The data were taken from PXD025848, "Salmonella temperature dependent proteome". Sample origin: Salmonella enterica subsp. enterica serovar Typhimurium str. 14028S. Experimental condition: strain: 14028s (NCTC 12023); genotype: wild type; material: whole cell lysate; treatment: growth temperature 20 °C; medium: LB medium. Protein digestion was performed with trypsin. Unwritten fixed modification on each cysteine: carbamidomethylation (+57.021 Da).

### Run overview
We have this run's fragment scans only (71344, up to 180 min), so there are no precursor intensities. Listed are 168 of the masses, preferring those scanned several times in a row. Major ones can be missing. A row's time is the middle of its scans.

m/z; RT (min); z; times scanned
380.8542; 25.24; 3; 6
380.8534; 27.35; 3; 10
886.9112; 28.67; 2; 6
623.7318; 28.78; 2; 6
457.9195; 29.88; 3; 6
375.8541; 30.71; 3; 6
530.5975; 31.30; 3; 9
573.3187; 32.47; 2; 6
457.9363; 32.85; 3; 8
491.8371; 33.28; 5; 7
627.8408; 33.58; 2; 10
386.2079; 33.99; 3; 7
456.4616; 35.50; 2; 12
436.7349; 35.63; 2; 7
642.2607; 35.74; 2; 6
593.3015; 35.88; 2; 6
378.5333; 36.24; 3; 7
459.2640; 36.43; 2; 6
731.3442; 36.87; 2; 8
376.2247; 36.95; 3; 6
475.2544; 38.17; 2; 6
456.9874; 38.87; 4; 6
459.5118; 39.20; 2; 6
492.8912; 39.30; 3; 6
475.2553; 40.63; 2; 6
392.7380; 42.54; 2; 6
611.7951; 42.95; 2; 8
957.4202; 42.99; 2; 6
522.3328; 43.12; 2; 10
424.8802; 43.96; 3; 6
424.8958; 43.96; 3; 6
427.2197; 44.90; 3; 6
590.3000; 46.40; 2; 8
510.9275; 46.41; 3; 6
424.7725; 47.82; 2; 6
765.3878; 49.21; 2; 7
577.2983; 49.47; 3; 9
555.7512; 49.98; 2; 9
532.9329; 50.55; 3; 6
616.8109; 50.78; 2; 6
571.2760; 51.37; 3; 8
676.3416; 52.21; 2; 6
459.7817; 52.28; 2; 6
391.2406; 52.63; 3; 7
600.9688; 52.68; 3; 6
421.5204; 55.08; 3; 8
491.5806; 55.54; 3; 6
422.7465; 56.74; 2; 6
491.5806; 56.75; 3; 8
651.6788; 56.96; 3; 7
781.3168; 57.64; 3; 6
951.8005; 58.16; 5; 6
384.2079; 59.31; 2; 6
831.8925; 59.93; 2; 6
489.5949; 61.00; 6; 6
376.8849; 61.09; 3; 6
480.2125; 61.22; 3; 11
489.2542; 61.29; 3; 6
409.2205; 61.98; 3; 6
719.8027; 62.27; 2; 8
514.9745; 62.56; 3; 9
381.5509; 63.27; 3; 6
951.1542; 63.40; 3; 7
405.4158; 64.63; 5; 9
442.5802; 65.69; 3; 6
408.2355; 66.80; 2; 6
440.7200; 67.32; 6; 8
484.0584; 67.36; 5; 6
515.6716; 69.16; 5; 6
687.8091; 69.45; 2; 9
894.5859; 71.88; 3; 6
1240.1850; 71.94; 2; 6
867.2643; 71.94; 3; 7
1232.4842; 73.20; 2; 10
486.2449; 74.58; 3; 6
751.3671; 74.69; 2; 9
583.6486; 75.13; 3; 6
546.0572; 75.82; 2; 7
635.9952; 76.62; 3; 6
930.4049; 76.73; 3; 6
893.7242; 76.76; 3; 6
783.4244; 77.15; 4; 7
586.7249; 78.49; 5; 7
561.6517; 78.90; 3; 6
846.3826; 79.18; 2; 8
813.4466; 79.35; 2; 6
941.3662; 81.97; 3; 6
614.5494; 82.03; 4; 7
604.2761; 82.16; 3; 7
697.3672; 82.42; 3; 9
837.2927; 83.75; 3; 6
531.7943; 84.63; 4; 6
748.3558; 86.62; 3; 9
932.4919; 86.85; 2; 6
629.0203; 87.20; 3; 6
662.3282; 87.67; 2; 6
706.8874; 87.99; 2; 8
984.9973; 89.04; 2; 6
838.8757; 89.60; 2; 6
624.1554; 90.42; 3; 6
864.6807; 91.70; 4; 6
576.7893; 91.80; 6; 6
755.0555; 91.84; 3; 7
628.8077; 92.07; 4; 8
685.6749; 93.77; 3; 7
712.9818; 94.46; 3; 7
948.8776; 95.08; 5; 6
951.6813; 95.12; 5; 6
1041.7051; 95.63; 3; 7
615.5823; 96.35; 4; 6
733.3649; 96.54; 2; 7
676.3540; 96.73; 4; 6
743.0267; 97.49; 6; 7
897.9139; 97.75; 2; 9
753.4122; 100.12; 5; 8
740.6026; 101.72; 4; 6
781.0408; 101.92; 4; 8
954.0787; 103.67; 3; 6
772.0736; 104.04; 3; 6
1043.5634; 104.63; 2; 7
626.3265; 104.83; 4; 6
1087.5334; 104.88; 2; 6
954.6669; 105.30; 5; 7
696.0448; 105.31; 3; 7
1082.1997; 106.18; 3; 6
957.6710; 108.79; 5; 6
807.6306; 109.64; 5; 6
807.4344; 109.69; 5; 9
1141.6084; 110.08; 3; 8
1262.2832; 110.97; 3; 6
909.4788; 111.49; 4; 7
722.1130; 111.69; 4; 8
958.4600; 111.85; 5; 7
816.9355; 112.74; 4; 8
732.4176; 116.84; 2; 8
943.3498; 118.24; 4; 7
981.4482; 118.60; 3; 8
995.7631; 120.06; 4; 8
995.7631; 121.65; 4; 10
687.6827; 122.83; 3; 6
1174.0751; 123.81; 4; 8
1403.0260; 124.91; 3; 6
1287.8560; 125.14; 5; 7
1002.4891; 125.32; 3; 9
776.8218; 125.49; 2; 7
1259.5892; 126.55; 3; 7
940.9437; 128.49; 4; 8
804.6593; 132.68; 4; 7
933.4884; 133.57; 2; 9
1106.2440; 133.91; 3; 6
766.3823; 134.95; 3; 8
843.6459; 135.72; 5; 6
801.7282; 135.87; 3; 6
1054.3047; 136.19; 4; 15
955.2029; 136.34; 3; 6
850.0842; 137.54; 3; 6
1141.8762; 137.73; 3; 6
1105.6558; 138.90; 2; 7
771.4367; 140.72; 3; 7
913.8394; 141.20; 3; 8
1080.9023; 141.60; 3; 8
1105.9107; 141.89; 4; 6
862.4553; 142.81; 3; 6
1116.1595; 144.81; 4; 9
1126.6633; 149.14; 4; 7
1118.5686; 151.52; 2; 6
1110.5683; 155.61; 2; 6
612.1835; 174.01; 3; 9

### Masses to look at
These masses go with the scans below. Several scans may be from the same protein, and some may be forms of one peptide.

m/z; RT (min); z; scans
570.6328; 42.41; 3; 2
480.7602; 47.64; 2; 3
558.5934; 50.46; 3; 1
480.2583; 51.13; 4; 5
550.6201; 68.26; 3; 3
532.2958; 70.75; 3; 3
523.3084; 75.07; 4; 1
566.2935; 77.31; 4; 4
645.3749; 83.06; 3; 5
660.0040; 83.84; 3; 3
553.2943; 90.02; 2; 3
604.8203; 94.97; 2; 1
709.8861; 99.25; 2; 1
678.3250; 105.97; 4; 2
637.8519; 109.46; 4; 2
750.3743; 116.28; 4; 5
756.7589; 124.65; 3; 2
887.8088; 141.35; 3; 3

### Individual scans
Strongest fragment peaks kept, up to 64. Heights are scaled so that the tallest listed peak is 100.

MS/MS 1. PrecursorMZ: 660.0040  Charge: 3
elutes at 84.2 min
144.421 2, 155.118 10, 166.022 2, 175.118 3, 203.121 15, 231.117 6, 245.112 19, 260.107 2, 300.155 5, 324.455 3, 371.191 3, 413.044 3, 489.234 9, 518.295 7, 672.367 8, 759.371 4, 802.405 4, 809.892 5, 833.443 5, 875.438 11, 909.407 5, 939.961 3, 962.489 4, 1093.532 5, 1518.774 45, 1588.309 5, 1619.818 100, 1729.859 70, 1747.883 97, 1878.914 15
Peptide: VMQTGELTRTEVDELTR (very high, 99%)
Peaks accounted for: y1 at 175.118 | a2 at 203.121 | b2 at 231.117 | MQ internal at 260.107 | GEL internal at 300.155 | y4 at 518.295 | b7 at 759.371 | y16²⁺ at 939.961 | y8 at 962.489 | y13 at 1518.774 | y14 at 1619.818 | y15-H2O at 1729.859 | y15 at 1747.883 | y16 at 1878.914

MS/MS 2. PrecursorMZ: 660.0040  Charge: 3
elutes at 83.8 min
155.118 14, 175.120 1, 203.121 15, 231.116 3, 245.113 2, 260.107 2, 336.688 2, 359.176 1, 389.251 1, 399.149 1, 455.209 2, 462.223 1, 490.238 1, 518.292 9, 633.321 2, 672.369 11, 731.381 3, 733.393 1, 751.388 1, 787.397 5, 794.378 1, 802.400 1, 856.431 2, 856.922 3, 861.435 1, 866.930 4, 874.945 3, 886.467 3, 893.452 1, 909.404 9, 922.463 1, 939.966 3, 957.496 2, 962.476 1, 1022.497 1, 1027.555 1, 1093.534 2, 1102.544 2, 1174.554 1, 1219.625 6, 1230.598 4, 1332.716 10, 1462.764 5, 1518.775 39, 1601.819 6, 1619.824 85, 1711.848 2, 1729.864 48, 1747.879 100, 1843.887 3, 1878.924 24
Same precursor as scan 1 and at about the same time. The peaks in common include scan 1's y1, y4, y8, y13, y14, y15, y16 and y16²⁺.
Peptide: VMQTGELTRTEVDELTR (very high, 99%)
Peaks accounted for: y1 at 175.120 | a2 at 203.121 | b2 at 231.116 | MQ internal at 260.107 | b3 at 359.176 | y3 at 389.251 | y4 at 518.292 | y5 at 633.321 | y12²⁺ at 731.381 | y7 at 861.435 | y16²⁺ at 939.966 | y8 at 962.476 | y10 at 1219.625 | y11 at 1332.716 | y13 at 1518.775 | y14-H2O at 1601.819 | y14 at 1619.824 | y15-H2O at 1729.864 | y15 at 1747.879 | y16 at 1878.924

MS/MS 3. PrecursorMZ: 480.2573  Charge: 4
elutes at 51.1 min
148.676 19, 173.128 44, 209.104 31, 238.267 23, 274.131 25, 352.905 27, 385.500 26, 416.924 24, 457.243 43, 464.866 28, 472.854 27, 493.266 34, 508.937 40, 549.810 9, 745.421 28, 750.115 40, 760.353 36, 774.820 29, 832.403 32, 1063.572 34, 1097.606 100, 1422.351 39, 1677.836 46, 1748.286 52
Peptide: AHGKPCGILAPVEADARR (low, 60%)
Peaks accounted for: b2 at 209.104 | y8²⁺ at 457.243 | y14³⁺ at 508.937 | y10 at 1097.606

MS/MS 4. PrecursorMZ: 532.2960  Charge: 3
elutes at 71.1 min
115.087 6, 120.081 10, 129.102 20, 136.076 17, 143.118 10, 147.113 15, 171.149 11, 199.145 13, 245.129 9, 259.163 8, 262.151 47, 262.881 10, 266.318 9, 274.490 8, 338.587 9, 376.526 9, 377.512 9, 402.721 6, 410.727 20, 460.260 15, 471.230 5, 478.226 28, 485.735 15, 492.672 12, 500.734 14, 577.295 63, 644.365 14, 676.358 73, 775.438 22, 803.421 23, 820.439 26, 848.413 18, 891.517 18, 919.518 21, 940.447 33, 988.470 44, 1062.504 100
Peptide: KRPFYQVVVTDSR (high, 90%)
Peaks accounted for: immonium F at 120.081 | immonium Y at 136.076 | VV-CO internal at 171.149 | VV internal at 199.145 | PF internal at 245.129 | y2 at 262.151 | b6²⁺ at 410.727 | b7²⁺ at 460.260 | y4 at 478.226 | y5 at 577.295 | y6 at 676.358 | y7 at 775.438 | b6-NH3 at 803.421 | b6 at 820.439 | a7 at 891.517 | b7 at 919.518

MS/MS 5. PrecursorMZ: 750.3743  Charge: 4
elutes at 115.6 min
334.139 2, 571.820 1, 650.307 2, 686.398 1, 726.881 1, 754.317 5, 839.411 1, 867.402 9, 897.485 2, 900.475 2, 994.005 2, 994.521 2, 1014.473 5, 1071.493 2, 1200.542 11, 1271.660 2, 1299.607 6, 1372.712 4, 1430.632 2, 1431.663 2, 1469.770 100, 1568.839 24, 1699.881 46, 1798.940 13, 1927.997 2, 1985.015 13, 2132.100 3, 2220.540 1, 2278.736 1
Peptide: LHNMEELFGEVMVPTEEVVEIRGGQR (high, 90%)
Peaks accounted for: FGE internal at 334.139 | y10²⁺ at 571.820 | b11²⁺ at 650.307 | y6 at 686.398 | y13-NH3²⁺ at 726.881 | b6 at 754.317 | a7 at 839.411 | b7 at 867.402 | y8-NH3 at 897.485 | b8 at 1014.473 | b9 at 1071.493 | b10 at 1200.542 | y11 at 1271.660 | b11 at 1299.607 | y12 at 1372.712 | b12 at 1430.632 | y13 at 1469.770 | y14 at 1568.839 | y15 at 1699.881 | y16 at 1798.940 | y17 at 1927.997 | y18 at 1985.015 | y19 at 2132.100

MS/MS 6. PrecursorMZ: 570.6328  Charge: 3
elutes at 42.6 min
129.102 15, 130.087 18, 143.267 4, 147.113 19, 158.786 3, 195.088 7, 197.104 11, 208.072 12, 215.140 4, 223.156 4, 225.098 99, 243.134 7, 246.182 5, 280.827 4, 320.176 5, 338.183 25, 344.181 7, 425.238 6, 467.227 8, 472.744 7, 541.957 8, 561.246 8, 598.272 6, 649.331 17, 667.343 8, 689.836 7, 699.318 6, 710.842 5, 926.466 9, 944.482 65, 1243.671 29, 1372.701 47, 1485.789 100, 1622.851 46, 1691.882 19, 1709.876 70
Peptide: SHIETVVPDRNDTVK (very high, 99%)
Peaks accounted for: y1-H2O at 129.102 | y1-NH3 at 130.087 | y1 at 147.113 | a2 at 197.104 | IE-CO internal at 215.140 | b2 at 225.098 | IE internal at 243.134 | y2 at 246.182 | b3 at 338.183 | IET internal at 344.181 | b4 at 467.227 | y8²⁺ at 472.744 | b6-H2O at 649.331 | b6 at 667.343 | y8-H2O at 926.466 | y8 at 944.482 | y11 at 1243.671 | y12 at 1372.701 | y13 at 1485.789 | y14 at 1622.851 | precursor at 1709.876

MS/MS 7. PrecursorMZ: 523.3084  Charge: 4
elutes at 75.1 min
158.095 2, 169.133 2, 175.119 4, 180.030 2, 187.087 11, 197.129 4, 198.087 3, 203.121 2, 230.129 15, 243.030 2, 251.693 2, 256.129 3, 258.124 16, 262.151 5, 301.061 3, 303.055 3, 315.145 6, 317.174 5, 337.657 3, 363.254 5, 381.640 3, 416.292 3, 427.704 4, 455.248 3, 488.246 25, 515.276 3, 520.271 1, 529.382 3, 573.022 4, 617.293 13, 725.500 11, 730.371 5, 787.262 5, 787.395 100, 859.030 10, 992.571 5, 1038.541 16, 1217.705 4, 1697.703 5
Peptide: GSASAPVVRVPTNEPVIIKR (high, 90%)
Peaks accounted for: y1-NH3 at 158.095 | y1 at 175.119 | b3-H2O at 198.087 | y6²⁺ at 363.254 | y3 at 416.292 | y4 at 529.382 | y15³⁺ at 573.022 | y6 at 725.500 | y15²⁺ at 859.030
Looks chimeric with: AWGLEPESR [z=2] - b2 at 258.124 | y2 at 262.151 | b3 at 315.145 | y4 at 488.246 | y5 at 617.293 | y6 at 730.371 | y7 at 787.395

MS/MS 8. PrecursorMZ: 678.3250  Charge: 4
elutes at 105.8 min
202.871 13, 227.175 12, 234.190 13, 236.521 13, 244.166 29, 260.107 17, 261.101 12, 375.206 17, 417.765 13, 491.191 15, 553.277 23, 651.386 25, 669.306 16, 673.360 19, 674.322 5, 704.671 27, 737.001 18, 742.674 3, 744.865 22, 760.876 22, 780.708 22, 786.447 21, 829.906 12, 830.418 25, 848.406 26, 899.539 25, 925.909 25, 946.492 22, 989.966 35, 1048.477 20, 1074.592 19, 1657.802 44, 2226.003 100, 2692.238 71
Peptide: QMLLDMGYTHAMNMGGISRLDMPK (high, 90%)
Peaks accounted for: y2 at 244.166 | b2 at 260.107 | y3 at 375.206 | y15³⁺ at 553.277 | y14²⁺ at 760.876 | y18²⁺ at 989.966 | y15 at 1657.802

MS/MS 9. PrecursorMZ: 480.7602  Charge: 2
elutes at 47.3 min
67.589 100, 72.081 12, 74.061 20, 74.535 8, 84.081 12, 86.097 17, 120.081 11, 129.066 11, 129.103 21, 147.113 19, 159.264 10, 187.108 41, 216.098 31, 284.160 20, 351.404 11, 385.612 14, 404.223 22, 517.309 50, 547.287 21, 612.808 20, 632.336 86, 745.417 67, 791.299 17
Peptide: TNIDLQTR (very high, 99%)
Peaks accounted for: a1 at 74.061 | immonium L/I at 86.097 | b2 at 216.098 | y3 at 404.223 | y4 at 517.309 | y5 at 632.336 | y6 at 745.417

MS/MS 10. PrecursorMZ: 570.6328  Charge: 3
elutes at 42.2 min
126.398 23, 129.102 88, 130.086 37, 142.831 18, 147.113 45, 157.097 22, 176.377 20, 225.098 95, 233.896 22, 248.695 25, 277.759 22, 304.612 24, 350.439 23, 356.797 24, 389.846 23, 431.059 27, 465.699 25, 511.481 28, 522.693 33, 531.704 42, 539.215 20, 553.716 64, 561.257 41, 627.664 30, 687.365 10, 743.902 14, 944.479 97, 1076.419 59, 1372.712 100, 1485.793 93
Same precursor as scan 6 and at about the same time. Shared peaks include that scan's b2, y1, y8, y12 and y13.
Peptide: SHIETVVPDRNDTVK (high, 90%)
Peaks accounted for: y1-H2O at 129.102 | y1-NH3 at 130.086 | y1 at 147.113 | b2 at 225.098 | y8 at 944.479 | y12 at 1372.712 | y13 at 1485.793

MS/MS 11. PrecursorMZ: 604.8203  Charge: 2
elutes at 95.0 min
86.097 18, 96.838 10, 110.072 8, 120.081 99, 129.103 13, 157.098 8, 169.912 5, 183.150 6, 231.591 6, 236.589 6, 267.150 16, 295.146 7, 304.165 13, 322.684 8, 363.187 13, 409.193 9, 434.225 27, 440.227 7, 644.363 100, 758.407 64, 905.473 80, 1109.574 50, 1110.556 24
Peptide: VGFFNPIASEK (very high, 99%)
Peaks accounted for: immonium L/I at 86.097 | immonium F at 120.081 | a2 at 129.103 | b2 at 157.098 | FF-CO internal at 267.150 | FF internal at 295.146 | b3 at 304.165 | y6²⁺ at 322.684 | y3 at 363.187 | y4 at 434.225 | y6 at 644.363 | y7 at 758.407 | y8 at 905.473 | y10 at 1109.574

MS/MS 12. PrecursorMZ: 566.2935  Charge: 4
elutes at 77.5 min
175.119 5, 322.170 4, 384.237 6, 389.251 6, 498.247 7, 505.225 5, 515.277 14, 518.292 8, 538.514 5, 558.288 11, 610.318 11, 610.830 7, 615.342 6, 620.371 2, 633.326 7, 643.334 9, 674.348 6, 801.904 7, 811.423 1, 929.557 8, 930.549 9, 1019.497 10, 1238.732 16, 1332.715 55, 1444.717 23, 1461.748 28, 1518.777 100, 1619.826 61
Against scan 1, the neutral mass is about 284.15 Da heavier. The peaks in common include that scan's y1, y4, y13 and y14. Moved by the same mass: that scan's b2 to 515.277 (b4 here).
Peptide: QRVMQTGELTRTEVDELTR (very high, 99%)
Peaks accounted for: y1 at 175.119 | b5²⁺ at 322.170 | b3 at 384.237 | y3 at 389.251 | b4-NH3 at 498.247 | b4 at 515.277 | y4 at 518.292 | y10²⁺ at 610.318 | a5 at 615.342 | y5 at 633.326 | b5 at 643.334 | y14-NH3²⁺ at 801.904 | y11 at 1332.715 | y12-NH3 at 1444.717 | y12 at 1461.748 | y13 at 1518.777 | y14 at 1619.826

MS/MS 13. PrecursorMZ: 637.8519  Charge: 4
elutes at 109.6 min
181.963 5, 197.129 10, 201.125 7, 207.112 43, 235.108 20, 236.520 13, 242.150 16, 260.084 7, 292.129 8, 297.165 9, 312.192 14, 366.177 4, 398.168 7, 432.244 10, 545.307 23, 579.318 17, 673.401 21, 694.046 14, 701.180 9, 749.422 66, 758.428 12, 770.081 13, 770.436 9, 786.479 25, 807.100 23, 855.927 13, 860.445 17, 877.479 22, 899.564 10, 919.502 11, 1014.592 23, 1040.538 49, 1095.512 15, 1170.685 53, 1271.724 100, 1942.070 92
Peptide: IQVEHPVTEMITGVDLIKEQLR (high, 90%)
Peaks accounted for: PV internal at 197.129 | VT internal at 201.125 | b2 at 242.150 | VEH internal at 366.177 | y4 at 545.307 | y5 at 673.401 | y13-H2O²⁺ at 749.422 | y13²⁺ at 758.428 | y6 at 786.479 | y7 at 899.564 | y8 at 1014.592 | y10 at 1170.685 | y11 at 1271.724 | y17 at 1942.070
Looks chimeric with: SFYQGLFGLDK [z=2] - b2 at 235.108 | b3 at 398.168 | y4 at 432.244 | y8 at 877.479 | y9 at 1040.538

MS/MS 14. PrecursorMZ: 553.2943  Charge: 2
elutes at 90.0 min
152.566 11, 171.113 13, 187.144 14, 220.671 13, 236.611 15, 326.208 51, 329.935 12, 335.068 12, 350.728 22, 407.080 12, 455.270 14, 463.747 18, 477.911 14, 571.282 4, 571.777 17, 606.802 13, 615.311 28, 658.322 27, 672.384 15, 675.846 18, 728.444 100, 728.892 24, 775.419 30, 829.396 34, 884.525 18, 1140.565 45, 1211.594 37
Peptide: unassigned

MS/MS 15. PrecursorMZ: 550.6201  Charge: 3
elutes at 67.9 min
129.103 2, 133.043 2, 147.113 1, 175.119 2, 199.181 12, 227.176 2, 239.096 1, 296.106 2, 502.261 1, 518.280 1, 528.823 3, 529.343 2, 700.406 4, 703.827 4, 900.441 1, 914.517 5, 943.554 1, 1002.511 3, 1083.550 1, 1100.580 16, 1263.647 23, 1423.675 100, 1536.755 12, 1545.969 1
Peptide: LICYGENRDVAIAR (very high, 99%)
Peaks accounted for: immonium C(cam) at 133.043 | y1 at 175.119 | a2 at 199.181 | b2 at 227.176 | y5 at 529.343 | y12-NH3²⁺ at 703.827 | y8 at 914.517 | y10-NH3 at 1083.550 | y10 at 1100.580 | y11 at 1263.647 | y12 at 1423.675 | y13 at 1536.755

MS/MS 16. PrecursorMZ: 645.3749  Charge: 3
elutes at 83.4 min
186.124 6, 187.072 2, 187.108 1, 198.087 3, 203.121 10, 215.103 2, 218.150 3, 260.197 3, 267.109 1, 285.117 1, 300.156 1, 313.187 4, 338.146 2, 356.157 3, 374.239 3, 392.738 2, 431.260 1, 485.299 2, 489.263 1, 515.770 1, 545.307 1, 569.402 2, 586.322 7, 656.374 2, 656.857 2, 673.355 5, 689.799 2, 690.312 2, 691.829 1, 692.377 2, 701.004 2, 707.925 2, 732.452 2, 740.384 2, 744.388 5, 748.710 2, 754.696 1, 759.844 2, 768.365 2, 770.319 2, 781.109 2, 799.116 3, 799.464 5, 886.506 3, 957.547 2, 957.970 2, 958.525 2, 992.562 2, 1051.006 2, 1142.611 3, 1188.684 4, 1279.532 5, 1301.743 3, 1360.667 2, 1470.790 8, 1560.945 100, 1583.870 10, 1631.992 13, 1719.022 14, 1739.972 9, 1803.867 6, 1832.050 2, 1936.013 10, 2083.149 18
Peptide: GSASAPVVRVPTNEPVIIK (high, 90%)
Peaks accounted for: b3-H2O at 198.087 | y2 at 260.197 | b4-H2O at 285.117 | b5-H2O at 356.157 | y5 at 569.402 | y13²⁺ at 732.452 | y14 at 1560.945 | y15 at 1631.992 | y16 at 1719.022
Looks chimeric with: GKPSKPFVGVLSAGINAASPNKELAK [z=4] - b2 at 186.124 | y2 at 218.150 | y7 at 799.464 | y8 at 886.506 | y11 at 1142.611 | y15 at 1470.790 | y16 at 1583.870 | y18 at 1739.972 | y21 at 2083.149

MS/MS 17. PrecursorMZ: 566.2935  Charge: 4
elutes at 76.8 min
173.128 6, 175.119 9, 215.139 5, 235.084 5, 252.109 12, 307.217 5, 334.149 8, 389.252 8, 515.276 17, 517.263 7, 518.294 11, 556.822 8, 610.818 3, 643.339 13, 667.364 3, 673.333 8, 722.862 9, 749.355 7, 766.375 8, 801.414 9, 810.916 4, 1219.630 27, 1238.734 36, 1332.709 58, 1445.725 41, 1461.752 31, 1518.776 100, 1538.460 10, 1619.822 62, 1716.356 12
The same precursor as scan 12. Recurring here: scan 12's b5, y1, y3, y4, y11, y12, y13 and y14.
Peptide: QRVMQTGELTRTEVDELTR (very high, 99%)
Peaks accounted for: y1 at 175.119 | LT internal at 215.139 | y3 at 389.252 | b4 at 515.276 | y4 at 518.294 | b5 at 643.339 | y12-NH3²⁺ at 722.862 | b7 at 801.414 | y10 at 1219.630 | y11 at 1332.709 | y12 at 1461.752 | y13 at 1518.776 | y14 at 1619.822

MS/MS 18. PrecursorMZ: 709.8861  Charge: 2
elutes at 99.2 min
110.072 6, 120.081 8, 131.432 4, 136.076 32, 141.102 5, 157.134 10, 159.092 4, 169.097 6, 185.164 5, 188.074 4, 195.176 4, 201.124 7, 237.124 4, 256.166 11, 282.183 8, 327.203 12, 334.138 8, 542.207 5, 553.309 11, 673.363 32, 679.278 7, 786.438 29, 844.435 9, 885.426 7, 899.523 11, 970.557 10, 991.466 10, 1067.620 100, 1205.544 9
Peptide: STYPALLGLEQAR (high, 90%)
Peaks accounted for: immonium Y at 136.076 | PA-CO internal at 141.102 | PA internal at 169.097 | b3-H2O at 334.138 | y6 at 673.363 | y7 at 786.438 | y8 at 899.523 | y9 at 970.557 | y10 at 1067.620

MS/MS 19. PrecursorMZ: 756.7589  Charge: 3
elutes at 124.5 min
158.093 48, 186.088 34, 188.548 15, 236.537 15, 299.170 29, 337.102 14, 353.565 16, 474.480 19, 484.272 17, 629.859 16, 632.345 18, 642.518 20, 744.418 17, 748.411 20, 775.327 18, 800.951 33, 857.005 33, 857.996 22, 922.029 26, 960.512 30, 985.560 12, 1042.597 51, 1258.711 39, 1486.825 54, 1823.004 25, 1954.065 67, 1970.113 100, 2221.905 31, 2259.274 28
Peptide: NALQELIIDGIKTNIDLQTR (low, 45%); NALQELILDGIKTNIDLQTR (low, 45%)
The sequence fits with Ile and with Leu.
Peaks accounted for, taking the likeliest candidate: a2 at 158.093 | b2 at 186.088 | b3 at 299.170 | y11²⁺ at 629.859 | y5 at 632.345 | y15²⁺ at 857.005 | y8 at 960.512 | y17²⁺ at 985.560 | y11 at 1258.711 | y13 at 1486.825 | y17 at 1970.113

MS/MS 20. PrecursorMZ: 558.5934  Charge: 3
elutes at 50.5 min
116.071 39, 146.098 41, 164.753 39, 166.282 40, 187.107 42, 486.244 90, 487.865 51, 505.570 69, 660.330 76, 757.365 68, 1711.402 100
Peptide: CGHDQFQRRPFEP (moderate, 80%)
Peaks accounted for: y1 at 116.071 | y11³⁺ at 486.244 | y10²⁺ at 660.330 | y12²⁺ at 757.365

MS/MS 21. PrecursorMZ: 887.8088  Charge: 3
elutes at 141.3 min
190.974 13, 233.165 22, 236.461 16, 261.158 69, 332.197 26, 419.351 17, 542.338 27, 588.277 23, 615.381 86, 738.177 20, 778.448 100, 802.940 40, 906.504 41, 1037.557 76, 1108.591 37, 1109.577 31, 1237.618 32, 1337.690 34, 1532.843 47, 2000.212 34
Peptide: FIAPLPFQNTPVVEAMQYGALLGGK (high, 90%)
Peaks accounted for: a2 at 233.165 | b2 at 261.158 | b3 at 332.197 | b5 at 542.338 | PFQNT internal at 588.277 | y7 at 615.381 | y8 at 778.448 | y9 at 906.504 | y10 at 1037.557 | y11 at 1108.591 | y12 at 1237.618 | y15 at 1532.843

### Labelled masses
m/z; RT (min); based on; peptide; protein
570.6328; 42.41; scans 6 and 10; SHIETVVPDRNDTVK; pspE
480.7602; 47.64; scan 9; TNIDLQTR; accC
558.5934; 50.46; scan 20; CGHDQFQRRPFEP (uncertain); ybeL, if the peptide is right
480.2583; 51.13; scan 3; AHGKPCGILAPVEADARR (uncertain); garL, if the peptide is right
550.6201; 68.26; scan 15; LICYGENRDVAIAR; accC
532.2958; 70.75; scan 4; KRPFYQVVVTDSR; rpsP
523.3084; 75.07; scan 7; GSASAPVVRVPTNEPVIIKR; garL
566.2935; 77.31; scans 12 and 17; QRVMQTGELTRTEVDELTR; ybeL
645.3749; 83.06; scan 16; GSASAPVVRVPTNEPVIIK; garL
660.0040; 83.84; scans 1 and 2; VMQTGELTRTEVDELTR; ybeL
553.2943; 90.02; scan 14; not assigned; -
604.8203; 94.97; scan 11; VGFFNPIASEK; rpsP
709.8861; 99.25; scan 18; STYPALLGLEQAR; ispA
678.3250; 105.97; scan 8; QMLLDMGYTHAMNMGGISRLDMPK; pspE
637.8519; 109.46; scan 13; IQVEHPVTEMITGVDLIKEQLR; accC
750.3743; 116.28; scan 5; LHNMEELFGEVMVPTEEVVEIRGGQR; nusG
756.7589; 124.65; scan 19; NALQELIIDGIKTNIDLQTR (I or L uncertain); accC
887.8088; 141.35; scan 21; FIAPLPFQNTPVVEAMQYGALLGGK; ispA

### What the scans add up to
- Scans 1, 2, 12 and 17: 2 peptides of Zinc ribbon-containing protein (ybeL, A0A0F6AYF1). These scans cover residues 35-53 of its 157 residues. Scan 20 may belong here too.
- Scans 4 and 11: 2 peptides of Small ribosomal subunit protein bS16 (rpsP, P0A2A9). These scans cover residues 13-25 and 36-46 of its 82 residues.
- Scans 6, 8 and 10: 2 peptides of Thiosulfate:cyanide sulfurtransferase (Rhodanese) (pspE, A0A0F6B1W7). These scans cover residues 50-64 and 78-101 of its 104 residues.
- Scans 7 and 16: 2 peptides of 5-keto-4-deoxy-D-glucarate aldolase (garL, Q7CPQ8). These scans cover residues 67-86 of its 256 residues. Scan 3 may belong here too.
- Scans 9, 13, 15 and 19: 4 peptides of Biotin carboxylase (accC, A0A0F6B7H5). These scans cover residues 293-314, 388-401 and 404-423 of its 449 residues.
- Scans 18 and 21: 2 peptides of Geranyltranstransferase (ispA, A0A0F6AXP8). These scans cover residues 21-45 and 248-260 of its 299 residues.